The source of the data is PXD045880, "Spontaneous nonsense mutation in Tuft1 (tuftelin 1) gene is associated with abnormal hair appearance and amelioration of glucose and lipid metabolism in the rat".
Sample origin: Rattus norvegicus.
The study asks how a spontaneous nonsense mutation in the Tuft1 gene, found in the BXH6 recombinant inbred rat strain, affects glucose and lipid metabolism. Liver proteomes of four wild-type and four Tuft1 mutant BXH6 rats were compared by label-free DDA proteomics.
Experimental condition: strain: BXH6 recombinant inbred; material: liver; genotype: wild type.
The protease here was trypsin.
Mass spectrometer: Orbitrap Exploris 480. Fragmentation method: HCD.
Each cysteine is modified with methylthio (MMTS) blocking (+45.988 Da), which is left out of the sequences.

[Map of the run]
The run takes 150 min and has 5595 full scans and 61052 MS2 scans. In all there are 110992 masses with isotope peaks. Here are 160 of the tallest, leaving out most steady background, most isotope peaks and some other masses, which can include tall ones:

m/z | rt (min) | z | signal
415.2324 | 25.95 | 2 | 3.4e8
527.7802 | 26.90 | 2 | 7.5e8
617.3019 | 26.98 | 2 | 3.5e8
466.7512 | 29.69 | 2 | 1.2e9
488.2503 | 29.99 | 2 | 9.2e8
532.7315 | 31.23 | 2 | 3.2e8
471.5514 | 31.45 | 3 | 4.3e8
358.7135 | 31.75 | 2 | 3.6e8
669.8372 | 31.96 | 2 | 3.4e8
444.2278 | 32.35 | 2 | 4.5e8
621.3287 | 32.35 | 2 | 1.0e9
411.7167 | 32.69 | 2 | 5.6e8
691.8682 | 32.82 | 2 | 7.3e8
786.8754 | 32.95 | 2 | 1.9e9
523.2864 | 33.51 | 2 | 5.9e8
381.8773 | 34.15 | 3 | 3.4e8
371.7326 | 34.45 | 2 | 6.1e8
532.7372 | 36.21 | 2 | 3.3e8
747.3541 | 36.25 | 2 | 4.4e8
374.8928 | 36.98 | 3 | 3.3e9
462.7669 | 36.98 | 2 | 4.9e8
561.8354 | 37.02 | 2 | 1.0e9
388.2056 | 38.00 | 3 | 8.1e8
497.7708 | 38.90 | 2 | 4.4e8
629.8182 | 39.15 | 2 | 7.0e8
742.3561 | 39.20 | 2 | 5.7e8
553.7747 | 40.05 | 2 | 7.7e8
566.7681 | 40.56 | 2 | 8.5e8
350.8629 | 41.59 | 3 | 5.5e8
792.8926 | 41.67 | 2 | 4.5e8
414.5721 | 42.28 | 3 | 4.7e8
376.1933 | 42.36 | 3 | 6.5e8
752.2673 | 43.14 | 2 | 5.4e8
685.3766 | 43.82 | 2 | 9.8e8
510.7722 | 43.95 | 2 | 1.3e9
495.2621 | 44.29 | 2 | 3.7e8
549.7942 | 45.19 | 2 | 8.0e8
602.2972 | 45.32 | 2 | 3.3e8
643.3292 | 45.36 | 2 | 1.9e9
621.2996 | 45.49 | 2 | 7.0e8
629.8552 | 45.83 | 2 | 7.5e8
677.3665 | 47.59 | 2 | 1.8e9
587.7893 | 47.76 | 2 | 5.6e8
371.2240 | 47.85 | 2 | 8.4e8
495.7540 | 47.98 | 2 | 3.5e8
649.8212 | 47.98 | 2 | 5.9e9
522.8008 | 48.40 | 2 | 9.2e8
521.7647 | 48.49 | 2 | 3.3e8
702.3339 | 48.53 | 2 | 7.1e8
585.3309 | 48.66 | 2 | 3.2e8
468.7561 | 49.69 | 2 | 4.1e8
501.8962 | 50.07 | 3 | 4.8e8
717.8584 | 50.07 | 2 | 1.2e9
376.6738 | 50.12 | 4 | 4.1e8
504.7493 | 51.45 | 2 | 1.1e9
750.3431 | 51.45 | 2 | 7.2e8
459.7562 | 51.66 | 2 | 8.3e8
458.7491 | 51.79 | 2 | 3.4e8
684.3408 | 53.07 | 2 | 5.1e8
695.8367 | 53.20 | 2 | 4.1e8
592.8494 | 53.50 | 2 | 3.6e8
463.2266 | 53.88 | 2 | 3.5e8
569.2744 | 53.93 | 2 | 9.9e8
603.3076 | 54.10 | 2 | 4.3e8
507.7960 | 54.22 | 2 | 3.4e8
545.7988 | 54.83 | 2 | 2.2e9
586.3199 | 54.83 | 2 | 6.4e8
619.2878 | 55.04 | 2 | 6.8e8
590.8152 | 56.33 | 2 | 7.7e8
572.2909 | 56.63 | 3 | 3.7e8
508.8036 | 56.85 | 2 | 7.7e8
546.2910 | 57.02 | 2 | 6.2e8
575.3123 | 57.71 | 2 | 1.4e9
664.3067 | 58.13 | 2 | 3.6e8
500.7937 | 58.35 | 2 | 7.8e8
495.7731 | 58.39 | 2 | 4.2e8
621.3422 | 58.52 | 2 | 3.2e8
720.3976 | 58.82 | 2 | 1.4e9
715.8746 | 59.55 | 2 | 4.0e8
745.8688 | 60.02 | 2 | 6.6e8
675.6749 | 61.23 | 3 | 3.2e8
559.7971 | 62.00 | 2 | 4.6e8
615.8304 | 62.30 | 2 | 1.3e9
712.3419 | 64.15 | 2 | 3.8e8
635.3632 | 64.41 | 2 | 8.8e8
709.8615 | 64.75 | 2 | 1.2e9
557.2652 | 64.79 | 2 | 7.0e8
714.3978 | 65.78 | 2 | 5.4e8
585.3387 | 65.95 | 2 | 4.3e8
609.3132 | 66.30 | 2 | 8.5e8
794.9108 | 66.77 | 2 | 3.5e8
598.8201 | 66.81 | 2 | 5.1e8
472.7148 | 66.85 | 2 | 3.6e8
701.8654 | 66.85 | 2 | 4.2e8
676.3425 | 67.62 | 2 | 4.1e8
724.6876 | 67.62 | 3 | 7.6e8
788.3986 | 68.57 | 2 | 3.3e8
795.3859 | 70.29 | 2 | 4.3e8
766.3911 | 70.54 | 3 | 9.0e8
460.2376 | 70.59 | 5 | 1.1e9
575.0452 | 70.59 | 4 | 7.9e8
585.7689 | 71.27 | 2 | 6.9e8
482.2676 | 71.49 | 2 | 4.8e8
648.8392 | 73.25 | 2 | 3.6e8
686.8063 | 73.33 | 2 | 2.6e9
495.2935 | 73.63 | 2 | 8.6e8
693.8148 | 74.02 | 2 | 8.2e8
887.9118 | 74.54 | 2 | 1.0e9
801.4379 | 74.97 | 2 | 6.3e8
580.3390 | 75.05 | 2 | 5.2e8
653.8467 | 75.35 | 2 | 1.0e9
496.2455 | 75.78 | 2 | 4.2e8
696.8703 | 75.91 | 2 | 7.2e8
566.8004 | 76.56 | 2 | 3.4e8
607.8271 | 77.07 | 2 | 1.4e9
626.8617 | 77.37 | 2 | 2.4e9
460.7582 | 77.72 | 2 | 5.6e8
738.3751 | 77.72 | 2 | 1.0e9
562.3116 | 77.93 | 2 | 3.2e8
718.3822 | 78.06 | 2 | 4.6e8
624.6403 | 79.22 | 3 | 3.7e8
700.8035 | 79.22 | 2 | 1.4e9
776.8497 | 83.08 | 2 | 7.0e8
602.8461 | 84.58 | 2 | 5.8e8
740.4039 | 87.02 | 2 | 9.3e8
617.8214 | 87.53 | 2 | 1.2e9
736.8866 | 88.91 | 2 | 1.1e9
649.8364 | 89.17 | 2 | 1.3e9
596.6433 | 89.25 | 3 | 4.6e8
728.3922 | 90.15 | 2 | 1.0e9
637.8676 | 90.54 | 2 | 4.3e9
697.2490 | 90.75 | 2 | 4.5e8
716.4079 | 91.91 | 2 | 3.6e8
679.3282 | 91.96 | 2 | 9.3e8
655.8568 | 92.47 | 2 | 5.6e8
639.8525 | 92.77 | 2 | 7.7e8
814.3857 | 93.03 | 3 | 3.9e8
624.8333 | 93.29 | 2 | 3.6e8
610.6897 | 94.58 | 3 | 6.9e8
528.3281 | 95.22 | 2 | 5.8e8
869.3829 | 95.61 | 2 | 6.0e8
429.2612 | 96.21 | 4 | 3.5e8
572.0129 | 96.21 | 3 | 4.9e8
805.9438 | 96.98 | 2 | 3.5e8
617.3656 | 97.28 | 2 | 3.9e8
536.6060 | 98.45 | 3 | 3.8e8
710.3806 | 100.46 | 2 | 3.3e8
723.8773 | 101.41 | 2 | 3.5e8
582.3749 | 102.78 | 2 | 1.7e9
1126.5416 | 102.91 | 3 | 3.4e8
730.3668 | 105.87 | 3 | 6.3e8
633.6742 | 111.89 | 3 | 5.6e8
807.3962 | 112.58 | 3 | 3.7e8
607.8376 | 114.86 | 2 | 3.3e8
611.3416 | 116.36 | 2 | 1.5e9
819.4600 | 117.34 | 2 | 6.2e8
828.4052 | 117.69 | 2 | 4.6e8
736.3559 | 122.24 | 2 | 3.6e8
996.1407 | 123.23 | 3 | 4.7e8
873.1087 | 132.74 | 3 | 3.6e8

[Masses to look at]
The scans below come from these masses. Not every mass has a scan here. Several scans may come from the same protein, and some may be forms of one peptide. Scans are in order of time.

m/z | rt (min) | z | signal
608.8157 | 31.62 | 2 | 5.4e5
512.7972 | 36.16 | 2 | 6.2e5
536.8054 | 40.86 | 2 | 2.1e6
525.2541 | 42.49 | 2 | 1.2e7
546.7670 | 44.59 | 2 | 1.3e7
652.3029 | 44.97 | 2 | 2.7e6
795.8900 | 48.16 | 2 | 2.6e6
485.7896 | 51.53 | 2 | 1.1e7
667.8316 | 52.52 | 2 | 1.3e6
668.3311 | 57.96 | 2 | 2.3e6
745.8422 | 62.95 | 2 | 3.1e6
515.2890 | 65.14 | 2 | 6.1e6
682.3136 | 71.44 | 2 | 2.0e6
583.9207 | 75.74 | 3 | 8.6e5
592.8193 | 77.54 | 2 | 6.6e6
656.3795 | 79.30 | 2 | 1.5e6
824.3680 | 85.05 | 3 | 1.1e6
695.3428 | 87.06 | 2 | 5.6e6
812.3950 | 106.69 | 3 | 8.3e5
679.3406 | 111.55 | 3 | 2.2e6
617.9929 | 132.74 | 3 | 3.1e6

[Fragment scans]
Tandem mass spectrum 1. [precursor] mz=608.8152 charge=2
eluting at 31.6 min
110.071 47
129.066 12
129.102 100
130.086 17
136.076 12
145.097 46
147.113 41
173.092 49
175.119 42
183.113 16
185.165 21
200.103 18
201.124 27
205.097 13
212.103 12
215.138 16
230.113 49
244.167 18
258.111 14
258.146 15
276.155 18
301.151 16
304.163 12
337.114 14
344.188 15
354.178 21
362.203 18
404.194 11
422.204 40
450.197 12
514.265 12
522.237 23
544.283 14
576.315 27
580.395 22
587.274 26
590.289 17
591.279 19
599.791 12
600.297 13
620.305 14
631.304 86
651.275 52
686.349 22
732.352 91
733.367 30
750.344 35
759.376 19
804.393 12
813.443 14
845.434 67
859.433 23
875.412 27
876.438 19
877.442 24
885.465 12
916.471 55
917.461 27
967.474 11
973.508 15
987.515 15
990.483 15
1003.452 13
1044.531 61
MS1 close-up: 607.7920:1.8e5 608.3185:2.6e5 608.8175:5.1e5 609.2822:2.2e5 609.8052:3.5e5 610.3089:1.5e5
Explained peaks:
* 145.10 = a2
* 173.09 = b2
* 175.12 = y1
* 200.10 = int. AGA
* 212.10 = b3-H2O
* 230.11 = b3
* 301.15 = b4
* 304.16 = y2
* 354.18 = b5-H2O
* 600.30 = precursor-NH3++
* 631.30 = y5
* 732.35 = y6
* 845.43 = y7
* 916.47 = y8
* 987.52 = y9
* 1044.53 = y10
First choice: TAGAALTPTEER, probability 99%
Source protein: Unconventional myosin-IXb (Myo9b, Q63358)

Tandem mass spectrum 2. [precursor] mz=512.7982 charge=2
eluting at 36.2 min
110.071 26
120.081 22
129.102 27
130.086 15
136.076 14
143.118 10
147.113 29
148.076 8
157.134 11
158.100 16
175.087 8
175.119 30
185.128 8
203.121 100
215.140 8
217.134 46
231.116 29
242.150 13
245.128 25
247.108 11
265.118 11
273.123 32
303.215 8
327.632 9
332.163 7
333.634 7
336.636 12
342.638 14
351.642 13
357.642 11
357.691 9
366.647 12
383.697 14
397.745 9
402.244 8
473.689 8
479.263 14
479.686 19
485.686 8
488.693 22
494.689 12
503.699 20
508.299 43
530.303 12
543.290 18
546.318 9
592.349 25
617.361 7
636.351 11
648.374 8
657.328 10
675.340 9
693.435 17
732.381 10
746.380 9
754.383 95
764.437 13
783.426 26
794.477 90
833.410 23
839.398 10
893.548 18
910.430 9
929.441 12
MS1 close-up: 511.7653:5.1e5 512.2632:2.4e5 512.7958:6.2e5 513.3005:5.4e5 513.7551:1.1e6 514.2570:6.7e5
Explained peaks:
* 120.08 = imm. F
* 129.10 = y1-H2O
* 130.09 = y1-NH3
* 147.11 = y1
* 203.12 = a2
* 231.12 = b2
* 332.16 = b3
* 397.75 = y7++
* 693.44 = y6
* 794.48 = y7
* 893.55 = y8
First choice: MVTTFKGIK, probability 95%
Source protein: Fatty acid-binding protein, liver (Fabp1, P02692)

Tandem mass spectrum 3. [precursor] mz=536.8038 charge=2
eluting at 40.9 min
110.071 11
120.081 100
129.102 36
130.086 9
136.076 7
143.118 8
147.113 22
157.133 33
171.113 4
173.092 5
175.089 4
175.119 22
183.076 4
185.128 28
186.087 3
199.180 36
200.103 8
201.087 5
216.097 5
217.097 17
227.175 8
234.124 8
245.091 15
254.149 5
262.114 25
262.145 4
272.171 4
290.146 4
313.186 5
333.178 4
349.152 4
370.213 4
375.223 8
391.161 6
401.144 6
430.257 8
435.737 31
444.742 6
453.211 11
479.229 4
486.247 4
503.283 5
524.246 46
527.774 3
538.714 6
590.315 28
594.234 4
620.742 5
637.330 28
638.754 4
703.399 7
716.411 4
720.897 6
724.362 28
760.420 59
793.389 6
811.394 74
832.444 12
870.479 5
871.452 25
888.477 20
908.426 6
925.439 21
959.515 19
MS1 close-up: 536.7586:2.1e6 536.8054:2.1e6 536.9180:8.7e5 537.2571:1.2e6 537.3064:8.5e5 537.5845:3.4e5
Explained peaks:
* 129.10 = y1-H2O
* 130.09 = y1-NH3
* 147.11 = y1
* 157.13 = a2
* 185.13 = b2
* 313.19 = b3
* 370.21 = b4
* 375.22 = y3
* 435.74 = y8-H2O++
* 444.74 = y8++
* 503.28 = y4
* 590.32 = y5
* 703.40 = y6
* 760.42 = y7
* 871.45 = y8-NH3
* 888.48 = y8
* 959.52 = y9
First choice: LAQGISQLDK, probability 99%
Source protein: Conserved oligomeric Golgi complex subunit 5 (Cog5, A0A8I6G993)
Apparently also in the isolation window: FNSSIAYDR [z=2] - y1 175.12, y2 290.15, b3 349.15, y3 453.21, y4 524.25, y5 637.33, y6 724.36, y7 811.39, y8 925.44

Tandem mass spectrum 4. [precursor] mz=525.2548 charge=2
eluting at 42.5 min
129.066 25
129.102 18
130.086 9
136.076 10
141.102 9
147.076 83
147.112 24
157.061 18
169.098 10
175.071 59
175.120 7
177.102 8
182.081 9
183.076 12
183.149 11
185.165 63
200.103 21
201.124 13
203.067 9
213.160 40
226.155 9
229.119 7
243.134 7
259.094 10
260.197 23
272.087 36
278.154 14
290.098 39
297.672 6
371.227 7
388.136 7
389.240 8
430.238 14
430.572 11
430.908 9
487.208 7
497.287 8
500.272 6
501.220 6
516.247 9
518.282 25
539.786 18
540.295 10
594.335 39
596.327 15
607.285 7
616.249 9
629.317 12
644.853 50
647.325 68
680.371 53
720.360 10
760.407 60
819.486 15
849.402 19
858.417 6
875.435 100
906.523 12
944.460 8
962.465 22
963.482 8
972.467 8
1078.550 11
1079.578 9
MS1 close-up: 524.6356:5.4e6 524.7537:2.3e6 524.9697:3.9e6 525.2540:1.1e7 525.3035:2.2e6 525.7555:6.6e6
Explained peaks:
* 129.10 = y1-H2O
* 130.09 = y1-NH3
* 147.08 = a2
* 147.11 = y1
* 157.06 = b2-H2O
* 175.07 = b2
* 201.12 = int. DL-CO
* 203.07 = int. SD
* 229.12 = int. DL
* 243.13 = int. LE
* 259.09 = int. EE
* 260.20 = y2
* 272.09 = b3-H2O
* 290.10 = b3
* 371.23 = y3-H2O
* 388.14 = int. EEE
* 389.24 = y3
* 500.27 = y4-H2O
* 501.22 = int. LEEE
* 516.25 = precursor-H2O++
* 518.28 = y4
* 629.32 = y5-H2O
* 647.33 = y5
* 760.41 = y6
* 875.44 = y7
* 944.46 = y8-H2O
* 962.47 = y8
First choice: SSDLEEELK, probability 99%
Source protein: Tropomyosin alpha-4 chain (Tpm4, P09495)

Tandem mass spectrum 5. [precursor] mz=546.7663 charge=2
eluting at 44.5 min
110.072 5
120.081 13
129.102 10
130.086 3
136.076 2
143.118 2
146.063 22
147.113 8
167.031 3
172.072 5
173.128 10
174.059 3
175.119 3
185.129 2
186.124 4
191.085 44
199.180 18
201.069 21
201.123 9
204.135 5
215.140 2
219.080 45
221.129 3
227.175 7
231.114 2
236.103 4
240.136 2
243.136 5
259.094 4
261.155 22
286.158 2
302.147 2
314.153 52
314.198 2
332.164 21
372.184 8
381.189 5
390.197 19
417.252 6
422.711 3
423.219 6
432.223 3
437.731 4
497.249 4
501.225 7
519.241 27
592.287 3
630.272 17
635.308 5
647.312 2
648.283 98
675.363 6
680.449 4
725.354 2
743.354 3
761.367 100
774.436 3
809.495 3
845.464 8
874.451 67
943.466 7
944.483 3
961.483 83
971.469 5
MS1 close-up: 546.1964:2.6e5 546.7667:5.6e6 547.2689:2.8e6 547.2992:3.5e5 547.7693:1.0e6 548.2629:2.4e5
Explained peaks:
* 129.10 = y1-H2O
* 130.09 = y1-NH3
* 147.11 = y1
* 173.13 = int. SL-CO
* 186.12 = y2-H2O
* 191.09 = a2
* 199.18 = int. LI-CO
* 201.07 = b2-H2O
* 201.12 = int. SL
* 204.14 = y2
* 215.14 = int. IE-CO
* 219.08 = b2
* 227.18 = int. LI
* 243.14 = int. IE
* 259.09 = int. EE
* 261.16 = y3
* 314.15 = b3-H2O
* 332.16 = b3
* 372.18 = y4-H2O
* 381.19 = y7++
* 390.20 = y4
* 437.73 = y8++
* 501.23 = y5-H2O
* 519.24 = y5
* 630.27 = y6-H2O
* 648.28 = y6
* 743.35 = y7-H2O
* 761.37 = y7
* 874.45 = y8
* 943.47 = y9-H2O
* 961.48 = y9
First choice: MSLIEEEGGK, probability 99%
Source protein: Glycogen phosphorylase, liver form (Pygl, P09811)

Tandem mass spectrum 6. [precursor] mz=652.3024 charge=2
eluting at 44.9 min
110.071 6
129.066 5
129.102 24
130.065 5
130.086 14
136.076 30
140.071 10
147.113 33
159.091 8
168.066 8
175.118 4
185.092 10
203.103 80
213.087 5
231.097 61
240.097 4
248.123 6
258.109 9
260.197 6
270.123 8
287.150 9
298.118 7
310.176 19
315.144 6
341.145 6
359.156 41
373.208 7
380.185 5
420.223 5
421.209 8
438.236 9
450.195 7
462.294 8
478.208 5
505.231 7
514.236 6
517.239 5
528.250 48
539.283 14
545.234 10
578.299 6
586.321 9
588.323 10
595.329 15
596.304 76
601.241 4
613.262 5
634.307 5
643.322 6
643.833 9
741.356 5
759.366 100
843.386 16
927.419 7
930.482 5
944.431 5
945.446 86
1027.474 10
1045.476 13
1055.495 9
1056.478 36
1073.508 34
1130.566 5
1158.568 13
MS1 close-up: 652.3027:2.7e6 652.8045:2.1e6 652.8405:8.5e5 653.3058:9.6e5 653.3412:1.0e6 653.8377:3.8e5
Explained peaks:
* 129.10 = y1-H2O
* 130.09 = y1-NH3
* 136.08 = imm. Y
* 147.11 = y1
* 159.09 = imm. W
* 203.10 = a2
* 213.09 = b2-H2O
* 231.10 = b2
* 240.10 = int. EQ-H2O
* 258.11 = int. EQ
* 287.15 = int. QW-CO
* 310.18 = y2
* 315.14 = int. QW
* 341.15 = b3-H2O
* 359.16 = b3
* 380.19 = y6++
* 420.22 = y3-H2O
* 421.21 = y3-NH3
* 438.24 = y3
* 450.20 = int. YGTQ
* 478.21 = int. QWY
* 517.24 = a4
* 528.25 = y8-H2O++
* 539.28 = y4
* 545.23 = b4
* 578.30 = y5-H2O
* 596.30 = y5
* 741.36 = y6-H2O
* 759.37 = y6
* 945.45 = y7
* 1055.50 = y8-H2O
* 1056.48 = y8-NH3
* 1073.51 = y8
First choice: TEQWYGTQYK, probability 99%
Source protein: Insulin-degrading enzyme (Ide, P35559)

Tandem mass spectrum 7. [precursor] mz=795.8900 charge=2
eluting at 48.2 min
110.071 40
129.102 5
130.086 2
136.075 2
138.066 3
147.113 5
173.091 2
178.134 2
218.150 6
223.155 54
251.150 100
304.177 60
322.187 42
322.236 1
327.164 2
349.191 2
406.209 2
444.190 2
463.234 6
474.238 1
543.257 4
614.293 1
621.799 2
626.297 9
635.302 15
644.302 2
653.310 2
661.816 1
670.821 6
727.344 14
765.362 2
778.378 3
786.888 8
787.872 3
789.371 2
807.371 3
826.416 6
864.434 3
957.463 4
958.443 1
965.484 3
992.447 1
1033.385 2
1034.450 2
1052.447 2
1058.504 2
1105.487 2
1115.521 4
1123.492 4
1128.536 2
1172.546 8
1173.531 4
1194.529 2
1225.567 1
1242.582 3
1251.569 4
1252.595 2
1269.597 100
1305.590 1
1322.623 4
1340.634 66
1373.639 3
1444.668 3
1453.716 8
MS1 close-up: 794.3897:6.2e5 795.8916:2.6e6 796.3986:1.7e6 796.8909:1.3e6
Explained peaks:
* 110.07 = imm. H
* 129.10 = y1-H2O
* 130.09 = y1-NH3
* 136.08 = imm. Y
* 147.11 = y1
* 218.15 = y2
* 223.16 = a2
* 251.15 = b2
* 304.18 = b3-H2O
* 322.19 = b3
* 349.19 = y3
* 406.21 = y4
* 444.19 = int. PGGTM
* 463.23 = y5
* 474.24 = b10-H2O++
* 543.26 = int. PGGTMV
* 621.80 = b13++
* 626.30 = y6
* 635.30 = y13++
* 661.82 = y14-H2O++
* 670.82 = y14++
* 727.34 = y7
* 786.89 = precursor-H2O++
* 826.42 = y8
* 864.43 = b9
* 957.46 = y9
* 965.48 = b10
* 1058.50 = y10
* 1115.52 = y11
* 1172.55 = y12
* 1242.58 = b13
* 1269.60 = y13
* 1322.62 = y14-H2O
* 1340.63 = y14
* 1373.64 = b14
* 1444.67 = b15
* 1453.72 = y15
First choice: HLAPGGTMVTYGGMAK, probability 99%
Source protein: Enoyl-[acyl-carrier-protein] reductase, mitochondrial (Mecr, Q9Z311)

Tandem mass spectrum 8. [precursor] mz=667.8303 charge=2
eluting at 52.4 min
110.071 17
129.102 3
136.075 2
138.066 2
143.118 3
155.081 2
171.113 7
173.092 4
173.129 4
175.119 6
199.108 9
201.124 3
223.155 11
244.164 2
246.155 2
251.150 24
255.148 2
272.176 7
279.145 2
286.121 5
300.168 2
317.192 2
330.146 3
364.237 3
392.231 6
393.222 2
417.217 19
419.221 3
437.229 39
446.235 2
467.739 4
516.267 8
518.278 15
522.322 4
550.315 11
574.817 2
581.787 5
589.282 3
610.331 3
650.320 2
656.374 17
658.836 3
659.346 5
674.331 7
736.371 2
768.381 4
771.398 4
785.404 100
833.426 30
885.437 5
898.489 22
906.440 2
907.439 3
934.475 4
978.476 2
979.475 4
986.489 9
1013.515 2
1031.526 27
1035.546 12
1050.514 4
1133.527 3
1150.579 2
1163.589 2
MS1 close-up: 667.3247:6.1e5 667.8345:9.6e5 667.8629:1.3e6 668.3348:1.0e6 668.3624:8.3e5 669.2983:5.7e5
Explained peaks:
* 155.08 = b2-H2O
* 173.09 = b2
* 175.12 = y1
* 286.12 = b3-H2O
* 330.15 = int. TMP
* 393.22 = y3
* 417.22 = y8++
* 467.74 = y9++
* 516.27 = y10++
* 581.79 = y11++
* 736.37 = y7
* 833.43 = y8
* 934.48 = y9
* 1013.52 = y10-H2O
* 1031.53 = y10
First choice: ATMPTPGNTAAFR, probability 99%
Source protein: Conserved oligomeric Golgi complex subunit 5 (Cog5, A0A8I6G993)

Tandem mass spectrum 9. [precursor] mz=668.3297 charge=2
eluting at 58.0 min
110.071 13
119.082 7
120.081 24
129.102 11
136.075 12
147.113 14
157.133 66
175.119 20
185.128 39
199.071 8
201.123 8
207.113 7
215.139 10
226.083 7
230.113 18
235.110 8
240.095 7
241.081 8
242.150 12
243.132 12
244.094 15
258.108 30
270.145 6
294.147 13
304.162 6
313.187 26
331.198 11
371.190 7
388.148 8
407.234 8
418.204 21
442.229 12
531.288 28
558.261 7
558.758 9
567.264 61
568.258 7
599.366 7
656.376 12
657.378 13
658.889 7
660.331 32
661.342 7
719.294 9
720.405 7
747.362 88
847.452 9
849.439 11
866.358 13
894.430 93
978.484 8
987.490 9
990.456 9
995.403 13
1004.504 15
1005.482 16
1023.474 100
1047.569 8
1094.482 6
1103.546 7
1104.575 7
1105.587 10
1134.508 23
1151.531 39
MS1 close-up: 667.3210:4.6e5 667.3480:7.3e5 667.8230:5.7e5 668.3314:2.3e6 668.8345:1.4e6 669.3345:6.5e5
Explained peaks:
* 120.08 = imm. F
* 157.13 = a2
* 175.12 = y1
* 185.13 = b2
* 215.14 = int. EL-CO
* 226.08 = int. NE-H2O
* 230.11 = int. QE-CO
* 240.10 = int. QE-H2O
* 242.15 = int. LQ
* 243.13 = int. EL
* 244.09 = int. NE
* 258.11 = int. QE
* 304.16 = y2
* 313.19 = b3
* 371.19 = int. LQE
* 418.20 = y3
* 442.23 = b4
* 531.29 = y4
* 567.26 = y9-H2O++
* 660.33 = y5
* 747.36 = y6
* 894.43 = y7
* 1023.47 = y8
* 1134.51 = y9-NH3
* 1151.53 = y9
First choice: ALQEFSELNER, probability 99%
Source protein: Serine/threonine-protein kinase MRCK beta (Cdc42bpb, Q7TT49)

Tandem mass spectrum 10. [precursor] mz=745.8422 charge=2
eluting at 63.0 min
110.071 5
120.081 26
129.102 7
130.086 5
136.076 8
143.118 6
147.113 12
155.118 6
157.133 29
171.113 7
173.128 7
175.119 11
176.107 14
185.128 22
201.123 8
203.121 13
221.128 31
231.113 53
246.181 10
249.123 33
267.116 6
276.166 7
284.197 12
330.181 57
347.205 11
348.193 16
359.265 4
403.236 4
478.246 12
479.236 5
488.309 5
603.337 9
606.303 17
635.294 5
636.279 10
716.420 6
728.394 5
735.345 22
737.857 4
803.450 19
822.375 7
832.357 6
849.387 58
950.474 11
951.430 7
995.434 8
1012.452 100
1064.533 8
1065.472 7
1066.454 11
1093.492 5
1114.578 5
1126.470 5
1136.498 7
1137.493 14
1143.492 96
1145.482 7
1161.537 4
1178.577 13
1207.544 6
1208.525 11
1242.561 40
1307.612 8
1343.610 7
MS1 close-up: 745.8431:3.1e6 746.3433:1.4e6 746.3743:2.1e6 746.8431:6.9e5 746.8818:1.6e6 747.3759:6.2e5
Explained peaks:
* 120.08 = imm. F
* 136.08 = imm. Y
* 173.13 = int. TV-CO
* 175.12 = y1
* 201.12 = int. TV
* 221.13 = a2
* 231.11 = b2-H2O
* 249.12 = b2
* 276.17 = y2
* 330.18 = b3-H2O
* 347.21 = y3
* 348.19 = b3
* 478.25 = y4
* 479.24 = b4
* 606.30 = y5
* 735.35 = y6
* 832.36 = y7-NH3
* 849.39 = y7
* 995.43 = b8-H2O
* 1012.45 = y8
* 1126.47 = b9-H2O
* 1143.49 = y9
* 1242.56 = y10
* 1343.61 = y11
First choice: FTVMYNEQMATR, probability 99%
Source protein: Methyltransferase like 7A, isoform CRA_a (Mettl7a, A6KCI6)
Apparently also in the isolation window: ALENNM(ox)SLDEIVK [z=2] - y1 147.11, b2 185.13, y2 246.18, y3 359.27, y4 488.31, y5 603.34, y6 716.42, y7 803.45, y9 1064.53, y10 1178.58, y11 1307.61

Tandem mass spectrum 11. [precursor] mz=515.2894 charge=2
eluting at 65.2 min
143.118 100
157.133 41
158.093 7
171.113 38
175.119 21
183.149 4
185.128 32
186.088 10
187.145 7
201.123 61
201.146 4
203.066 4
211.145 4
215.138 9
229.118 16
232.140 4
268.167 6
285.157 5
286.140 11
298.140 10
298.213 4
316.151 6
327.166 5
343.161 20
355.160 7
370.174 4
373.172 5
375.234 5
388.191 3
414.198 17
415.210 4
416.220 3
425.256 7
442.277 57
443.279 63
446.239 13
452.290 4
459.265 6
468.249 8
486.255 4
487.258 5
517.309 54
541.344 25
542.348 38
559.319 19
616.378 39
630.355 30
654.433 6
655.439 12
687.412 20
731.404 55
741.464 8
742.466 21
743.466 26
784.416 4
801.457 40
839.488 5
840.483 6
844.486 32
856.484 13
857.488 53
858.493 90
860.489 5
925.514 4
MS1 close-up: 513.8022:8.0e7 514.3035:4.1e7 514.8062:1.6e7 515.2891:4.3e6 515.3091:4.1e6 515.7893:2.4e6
Explained peaks:
* 158.09 = y1-NH3
* 175.12 = y1
* 201.12 = a2
* 229.12 = b2
* 285.16 = int. NAV
* 343.16 = b3
* 375.23 = y3
* 414.20 = b4
* 517.31 = y5
* 616.38 = y6
* 687.41 = y7
* 801.46 = y8
First choice: DINAVAASLR, probability 99%
Source protein: eIF5-mimic protein 2 (Bzw1, Q6P7P5)

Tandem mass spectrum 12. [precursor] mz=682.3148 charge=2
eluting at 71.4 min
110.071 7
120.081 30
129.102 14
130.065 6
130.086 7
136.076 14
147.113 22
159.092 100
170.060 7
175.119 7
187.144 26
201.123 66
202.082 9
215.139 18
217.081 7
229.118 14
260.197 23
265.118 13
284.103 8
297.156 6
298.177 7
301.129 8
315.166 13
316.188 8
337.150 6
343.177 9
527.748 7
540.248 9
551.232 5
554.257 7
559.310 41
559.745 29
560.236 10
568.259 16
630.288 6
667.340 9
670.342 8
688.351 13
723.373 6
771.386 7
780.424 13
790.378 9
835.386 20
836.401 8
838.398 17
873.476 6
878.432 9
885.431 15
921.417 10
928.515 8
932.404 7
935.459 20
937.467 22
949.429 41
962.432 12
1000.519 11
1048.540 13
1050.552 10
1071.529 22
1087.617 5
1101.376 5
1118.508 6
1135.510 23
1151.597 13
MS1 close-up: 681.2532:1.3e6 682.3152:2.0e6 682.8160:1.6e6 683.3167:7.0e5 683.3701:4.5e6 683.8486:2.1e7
Explained peaks:
* 129.10 = y1-H2O
* 130.09 = y1-NH3
* 147.11 = y1
* 159.09 = imm. W
* 201.12 = a2
* 229.12 = b2
* 260.20 = y2
* 301.13 = int. WN
* 559.31 = y5
* 559.75 = y9-NH3++
* 568.26 = y9++
* 670.34 = y6-H2O
* 688.35 = y6
* 771.39 = y7-CH4SO
* 835.39 = y7
* 885.43 = y8-CH4SO
* 932.40 = y8-NH3
* 949.43 = y8
* 1135.51 = y9
First choice: DIWNM(ox)EPSDLK, probability 99%
Source protein: Glycogen phosphorylase, liver form (Pygl, P09811)
Apparently also in the isolation window: NSILGPLYSQDR [z=2] - y1 175.12, b2 202.08, b3 315.17, y7 878.43, y8 935.46, y9 1048.54

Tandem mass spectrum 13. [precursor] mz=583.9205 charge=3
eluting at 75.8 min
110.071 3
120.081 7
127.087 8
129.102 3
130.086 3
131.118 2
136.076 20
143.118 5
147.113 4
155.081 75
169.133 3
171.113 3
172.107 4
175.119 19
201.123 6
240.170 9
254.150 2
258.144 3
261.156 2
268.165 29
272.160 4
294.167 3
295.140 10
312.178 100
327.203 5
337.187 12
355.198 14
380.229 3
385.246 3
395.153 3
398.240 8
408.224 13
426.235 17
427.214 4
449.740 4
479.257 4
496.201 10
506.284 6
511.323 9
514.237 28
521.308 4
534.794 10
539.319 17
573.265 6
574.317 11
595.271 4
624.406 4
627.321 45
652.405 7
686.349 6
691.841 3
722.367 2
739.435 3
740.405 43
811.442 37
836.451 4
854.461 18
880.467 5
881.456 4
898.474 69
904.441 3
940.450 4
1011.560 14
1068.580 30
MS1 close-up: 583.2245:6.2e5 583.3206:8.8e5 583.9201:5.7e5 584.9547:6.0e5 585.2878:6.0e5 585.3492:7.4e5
Explained peaks:
* 110.07 = imm. H
* 120.08 = imm. F
* 129.10 = y1-H2O
* 130.09 = y1-NH3
* 136.08 = imm. Y
* 147.11 = y1
* 904.44 = y7
First choice: IQEYCYDNIHFMK, probability 55%
Source protein: eIF5-mimic protein 2 (Bzw1, Q6P7P5), if the peptide is right

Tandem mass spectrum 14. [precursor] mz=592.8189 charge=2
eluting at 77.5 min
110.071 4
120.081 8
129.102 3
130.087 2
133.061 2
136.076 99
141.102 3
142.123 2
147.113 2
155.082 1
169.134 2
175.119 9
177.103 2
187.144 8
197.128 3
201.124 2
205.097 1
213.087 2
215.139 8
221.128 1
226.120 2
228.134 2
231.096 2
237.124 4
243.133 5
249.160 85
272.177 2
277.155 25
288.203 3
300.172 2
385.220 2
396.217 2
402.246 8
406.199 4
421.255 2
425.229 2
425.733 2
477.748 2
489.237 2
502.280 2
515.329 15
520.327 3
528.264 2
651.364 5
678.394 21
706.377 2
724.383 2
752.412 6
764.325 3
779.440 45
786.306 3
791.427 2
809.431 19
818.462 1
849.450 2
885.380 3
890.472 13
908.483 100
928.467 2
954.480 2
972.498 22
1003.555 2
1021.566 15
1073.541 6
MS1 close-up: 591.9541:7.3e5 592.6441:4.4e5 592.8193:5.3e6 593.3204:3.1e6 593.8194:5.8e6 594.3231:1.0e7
Explained peaks:
* 136.08 = imm. Y
* 175.12 = y1
* 213.09 = int. ET-H2O
* 215.14 = int. LE-CO
* 228.13 = int. LN
* 231.10 = int. ET
* 243.13 = int. LE
* 249.16 = a2
* 277.16 = b2
* 288.20 = y2
* 385.22 = y3-NH3
* 402.25 = y3
* 406.20 = b3
* 489.24 = b4-H2O
* 502.28 = y8-H2O++
* 515.33 = y4
* 678.39 = y5
* 779.44 = y6
* 890.47 = y7-H2O
* 908.48 = y7
* 1003.56 = y8-H2O
* 1021.57 = y8
First choice: YLETYLNLR, probability 99%
Source protein: Serum paraoxonase/arylesterase 2 (Pon2, Q6AXM8)

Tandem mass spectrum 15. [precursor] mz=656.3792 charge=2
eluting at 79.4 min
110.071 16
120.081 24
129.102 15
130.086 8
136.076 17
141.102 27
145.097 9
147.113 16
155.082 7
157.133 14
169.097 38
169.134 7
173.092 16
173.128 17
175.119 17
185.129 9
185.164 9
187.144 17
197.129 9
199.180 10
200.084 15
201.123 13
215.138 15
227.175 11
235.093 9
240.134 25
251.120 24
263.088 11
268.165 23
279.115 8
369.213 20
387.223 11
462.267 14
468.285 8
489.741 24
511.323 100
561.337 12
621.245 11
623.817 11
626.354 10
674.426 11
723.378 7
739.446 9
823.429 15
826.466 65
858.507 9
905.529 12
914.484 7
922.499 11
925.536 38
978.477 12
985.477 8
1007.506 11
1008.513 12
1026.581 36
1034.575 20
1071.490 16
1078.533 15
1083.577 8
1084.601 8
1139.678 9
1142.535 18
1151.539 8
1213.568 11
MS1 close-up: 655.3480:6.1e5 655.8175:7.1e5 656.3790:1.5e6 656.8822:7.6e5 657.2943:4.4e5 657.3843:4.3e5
Explained peaks:
* 129.10 = y1-H2O
* 130.09 = y1-NH3
* 145.10 = a2
* 147.11 = y1
* 155.08 = b2-H2O
* 173.09 = b2
* 268.17 = b3-H2O
* 369.21 = b4-H2O
* 387.22 = b4
* 468.29 = b5-H2O
* 511.32 = y5
* 561.34 = y11-H2O++
* 626.35 = y6
* 826.47 = y8
* 925.54 = y9
* 1026.58 = y10
* 1139.68 = y11
First choice: ATLTVSLDPGPLK, probability 99%
Source protein: Ribosome assembly factor mrt4 (Mrto4, A6ITL7)

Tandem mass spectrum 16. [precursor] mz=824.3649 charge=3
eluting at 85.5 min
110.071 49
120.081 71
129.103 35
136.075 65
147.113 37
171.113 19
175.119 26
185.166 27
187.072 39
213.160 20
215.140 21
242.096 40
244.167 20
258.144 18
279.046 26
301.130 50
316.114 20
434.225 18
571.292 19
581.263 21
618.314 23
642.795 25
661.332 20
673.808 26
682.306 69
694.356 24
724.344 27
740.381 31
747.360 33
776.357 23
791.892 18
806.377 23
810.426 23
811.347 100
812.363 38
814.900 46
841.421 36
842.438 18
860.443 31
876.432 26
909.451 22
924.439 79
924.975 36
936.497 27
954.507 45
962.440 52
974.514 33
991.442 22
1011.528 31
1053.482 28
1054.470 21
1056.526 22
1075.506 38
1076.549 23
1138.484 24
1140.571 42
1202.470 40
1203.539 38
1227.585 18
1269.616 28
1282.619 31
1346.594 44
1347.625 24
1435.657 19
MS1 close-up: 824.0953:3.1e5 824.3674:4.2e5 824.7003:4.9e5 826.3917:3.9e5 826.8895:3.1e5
Explained peaks:
* 110.07 = imm. H
* 120.08 = imm. F
* 129.10 = y1-H2O
* 147.11 = y1
* 185.17 = a2
* 213.16 = b2
* 258.14 = y2-H2O
* 316.11 = int. GEE
* 434.23 = y4
* 581.26 = y5
* 618.31 = y6-CH4SO
* 682.31 = y6
* 740.38 = b6
* 811.35 = y7
* 841.42 = b7
* 860.44 = y8-CH4SO
* 924.44 = y8
* 936.50 = b8-H2O
* 954.51 = b8
* 1011.53 = b9
* 1053.48 = y9
* 1138.48 = y10-CH4SO
* 1140.57 = b10
* 1202.47 = y10
* 1269.62 = b11
First choice: VIHNEFTLGEECELETM(ox)TGEK, probability 99%
Source protein: Fatty acid-binding protein, liver (Fabp1, P02692)

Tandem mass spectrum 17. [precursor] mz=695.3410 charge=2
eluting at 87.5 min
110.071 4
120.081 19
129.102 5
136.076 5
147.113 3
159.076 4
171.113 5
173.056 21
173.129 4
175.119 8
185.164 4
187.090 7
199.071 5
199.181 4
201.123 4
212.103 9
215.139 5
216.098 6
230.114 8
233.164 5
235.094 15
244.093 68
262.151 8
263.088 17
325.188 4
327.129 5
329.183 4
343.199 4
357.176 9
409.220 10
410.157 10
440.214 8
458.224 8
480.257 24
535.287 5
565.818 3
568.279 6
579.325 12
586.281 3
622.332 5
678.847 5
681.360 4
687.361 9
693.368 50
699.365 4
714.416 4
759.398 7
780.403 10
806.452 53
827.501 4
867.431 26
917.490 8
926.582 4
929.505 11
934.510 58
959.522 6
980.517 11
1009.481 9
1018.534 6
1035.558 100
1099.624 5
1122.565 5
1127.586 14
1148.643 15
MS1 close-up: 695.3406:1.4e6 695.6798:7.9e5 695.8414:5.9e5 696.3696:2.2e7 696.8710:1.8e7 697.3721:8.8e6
Explained peaks:
* 120.08 = imm. F
* 175.12 = y1
* 235.09 = a2
* 263.09 = b2
* 410.16 = b3
* 622.33 = y5
* 693.37 = y6
* 780.40 = y7
* 867.43 = y8
* 980.52 = y9
* 1127.59 = y10
First choice: MMFLSSATAFQR, probability 99%
Source protein: Microsomal glutathione S-transferase 1 (Mgst1, P08011)

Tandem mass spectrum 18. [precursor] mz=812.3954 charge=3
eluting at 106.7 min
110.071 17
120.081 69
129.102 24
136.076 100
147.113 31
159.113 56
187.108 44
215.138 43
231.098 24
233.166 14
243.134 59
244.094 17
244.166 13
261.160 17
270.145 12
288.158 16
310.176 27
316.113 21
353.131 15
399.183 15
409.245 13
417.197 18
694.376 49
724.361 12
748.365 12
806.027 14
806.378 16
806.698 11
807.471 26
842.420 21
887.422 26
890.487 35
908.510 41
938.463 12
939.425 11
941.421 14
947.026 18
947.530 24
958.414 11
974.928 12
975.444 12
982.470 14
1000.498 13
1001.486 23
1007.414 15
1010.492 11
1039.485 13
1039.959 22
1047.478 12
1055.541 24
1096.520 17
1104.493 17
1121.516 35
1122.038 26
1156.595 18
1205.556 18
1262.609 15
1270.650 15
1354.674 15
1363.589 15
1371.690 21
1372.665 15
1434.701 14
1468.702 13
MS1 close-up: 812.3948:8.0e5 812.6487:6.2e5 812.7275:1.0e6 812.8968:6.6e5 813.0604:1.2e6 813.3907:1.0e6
Explained peaks:
* 120.08 = imm. F
* 129.10 = y1-H2O
* 136.08 = imm. Y
* 147.11 = y1
* 159.11 = a2
* 187.11 = b2
* 215.14 = int. TI
* 231.10 = int. TE
* 270.15 = b3-H2O
* 288.16 = b3
* 310.18 = y2
* 399.18 = b4-H2O
* 409.25 = y3
* 417.20 = b4
* 694.38 = y6
* 807.47 = y7
* 842.42 = y15-NH3++
* 908.51 = y8
* 1001.49 = y18-NH3++
* 1055.54 = y9
* 1156.60 = y10
* 1270.65 = y11
* 1354.67 = y12-NH3
* 1363.59 = b13-NH3
* 1371.69 = y12
First choice: SVTEFNGDTITNTM(ox)TLGDIVYK, probability 99%
Source protein: Fatty acid-binding protein, liver (Fabp1, P02692)

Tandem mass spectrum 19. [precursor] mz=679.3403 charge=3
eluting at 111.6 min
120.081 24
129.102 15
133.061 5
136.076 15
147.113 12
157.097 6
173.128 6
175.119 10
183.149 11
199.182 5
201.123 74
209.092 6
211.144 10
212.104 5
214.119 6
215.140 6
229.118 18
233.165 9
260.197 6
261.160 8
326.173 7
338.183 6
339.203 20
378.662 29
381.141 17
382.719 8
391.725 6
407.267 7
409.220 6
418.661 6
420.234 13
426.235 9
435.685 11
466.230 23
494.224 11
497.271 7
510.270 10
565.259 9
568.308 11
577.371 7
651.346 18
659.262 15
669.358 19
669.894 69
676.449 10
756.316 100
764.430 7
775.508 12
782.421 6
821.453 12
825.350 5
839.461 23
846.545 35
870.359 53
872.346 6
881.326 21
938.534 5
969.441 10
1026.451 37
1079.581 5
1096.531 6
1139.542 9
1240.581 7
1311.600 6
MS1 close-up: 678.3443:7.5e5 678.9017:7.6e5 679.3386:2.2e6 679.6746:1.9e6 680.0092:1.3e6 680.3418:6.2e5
Explained peaks:
* 129.10 = int. GV-CO
* 136.08 = imm. Y
* 157.10 = int. GV
* 175.12 = y1
* 183.15 = int. IP-CO
* 201.12 = a2
* 211.14 = int. IP
* 212.10 = int. NP
* 214.12 = int. VN
* 215.14 = int. TL
* 229.12 = b2
* 326.17 = b3
* 338.18 = y2
* 339.20 = int. PLQ
* 378.66 = y6++
* 409.22 = y3
* 426.24 = int. PLQS
* 435.69 = y7++
* 497.27 = int. PLQSA
* 510.27 = y4
* 568.31 = int. PLQSAA
* 659.26 = y5
* 756.32 = y6
* 870.36 = y7
* 1026.45 = y9
* 1139.54 = y10
* 1240.58 = y11
First choice: DIPLQSAATLGVNPCTAYR, probability 99%
Source protein: Enoyl-[acyl-carrier-protein] reductase, mitochondrial (Mecr, Q9Z311)

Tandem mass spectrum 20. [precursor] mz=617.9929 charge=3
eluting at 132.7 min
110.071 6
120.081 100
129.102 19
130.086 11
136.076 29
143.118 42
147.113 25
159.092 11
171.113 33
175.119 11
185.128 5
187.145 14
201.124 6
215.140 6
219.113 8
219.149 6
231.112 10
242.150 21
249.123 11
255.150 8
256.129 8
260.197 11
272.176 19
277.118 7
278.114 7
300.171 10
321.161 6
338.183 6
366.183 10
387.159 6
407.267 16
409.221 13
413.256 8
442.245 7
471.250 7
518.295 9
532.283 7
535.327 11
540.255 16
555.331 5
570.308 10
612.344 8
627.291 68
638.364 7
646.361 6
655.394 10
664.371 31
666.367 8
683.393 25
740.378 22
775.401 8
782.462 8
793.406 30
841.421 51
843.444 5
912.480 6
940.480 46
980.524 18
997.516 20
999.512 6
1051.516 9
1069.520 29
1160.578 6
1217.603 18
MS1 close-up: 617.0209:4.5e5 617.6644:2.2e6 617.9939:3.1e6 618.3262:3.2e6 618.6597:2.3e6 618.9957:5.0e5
Explained peaks:
* 120.08 = imm. F
* 136.08 = imm. Y
* 143.12 = a2
* 171.11 = b2
* 175.12 = y1
* 185.13 = int. LA
* 187.15 = int. TL-CO
* 201.12 = int. VT
* 215.14 = int. TL
* 219.11 = int. AF
* 242.15 = b3
* 278.11 = int. GYG
* 338.18 = y2
* 366.18 = int. AFF
* 409.22 = y3
* 540.26 = y4
* 627.29 = y5
* 740.38 = y6
* 841.42 = y7
* 997.52 = y9
* 1160.58 = y10
* 1217.60 = y11
First choice: GLAFFVGYGVTLSMAYR, probability 90%
Source protein: Microsomal glutathione S-transferase 1 (Mgst1, P08011)
Apparently also in the isolation window: WLLAAAGVEFEEQFLK [z=3] - y1 147.11, y2 260.20, b2 300.17, y3 407.27, b3 413.26, y4 535.33, b5 555.33, y5 664.37, b7 683.39, b8 782.46, y6 793.41, y7 940.48, y8 1069.52

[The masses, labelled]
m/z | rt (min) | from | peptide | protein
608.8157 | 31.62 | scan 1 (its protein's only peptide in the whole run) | TAGAALTPTEER | Myo9b (rests on one peptide)
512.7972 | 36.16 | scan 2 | MVTTFKGIK | Fabp1
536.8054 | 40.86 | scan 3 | LAQGISQLDK | Cog5
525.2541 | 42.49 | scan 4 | SSDLEEELK | Tpm4
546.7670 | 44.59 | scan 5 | MSLIEEEGGK | Pygl
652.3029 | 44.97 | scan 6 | TEQWYGTQYK | Ide
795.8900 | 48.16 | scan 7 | HLAPGGTMVTYGGMAK | Mecr
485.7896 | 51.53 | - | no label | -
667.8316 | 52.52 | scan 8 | ATMPTPGNTAAFR | Cog5
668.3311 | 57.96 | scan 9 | ALQEFSELNER | Cdc42bpb
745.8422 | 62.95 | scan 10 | FTVMYNEQMATR | Mettl7a
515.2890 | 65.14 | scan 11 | DINAVAASLR | Bzw1
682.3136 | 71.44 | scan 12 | DIWNM(ox)EPSDLK | Pygl
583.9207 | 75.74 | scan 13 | IQEYCYDNIHFMK (uncertain) | Bzw1, if the peptide is right
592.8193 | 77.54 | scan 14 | YLETYLNLR | Pon2
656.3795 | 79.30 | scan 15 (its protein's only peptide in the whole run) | ATLTVSLDPGPLK | Mrto4 (rests on one peptide)
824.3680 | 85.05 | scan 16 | VIHNEFTLGEECELETM(ox)TGEK | Fabp1
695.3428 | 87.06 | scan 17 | MMFLSSATAFQR | Mgst1
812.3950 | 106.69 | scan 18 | SVTEFNGDTITNTM(ox)TLGDIVYK | Fabp1
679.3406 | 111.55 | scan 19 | DIPLQSAATLGVNPCTAYR | Mecr
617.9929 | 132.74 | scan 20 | GLAFFVGYGVTLSMAYR | Mgst1

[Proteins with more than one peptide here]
- Scans 2, 16 and 18: 3 peptides of Fatty acid-binding protein, liver (Fabp1, P02692). These scans cover residues 58-78 and 91-121 of its 127 residues.
- Scans 3 and 8: 2 peptides of Conserved oligomeric Golgi complex subunit 5 (Cog5, A0A8I6G993). These scans cover residues 64-73 and 284-296 of its 856 residues.
- Scans 5 and 12: 2 peptides of Glycogen phosphorylase, liver form (Pygl, P09811). These scans cover residues 429-438 and 824-834 of its 850 residues.
- Scans 7 and 19: 2 peptides of Enoyl-[acyl-carrier-protein] reductase, mitochondrial (Mecr, Q9Z311). These scans cover residues 155-173 and 275-290 of its 373 residues.
- Scans 17 and 20: 2 peptides of Microsomal glutathione S-transferase 1 (Mgst1, P08011). These scans cover residues 27-38 and 131-147 of its 155 residues.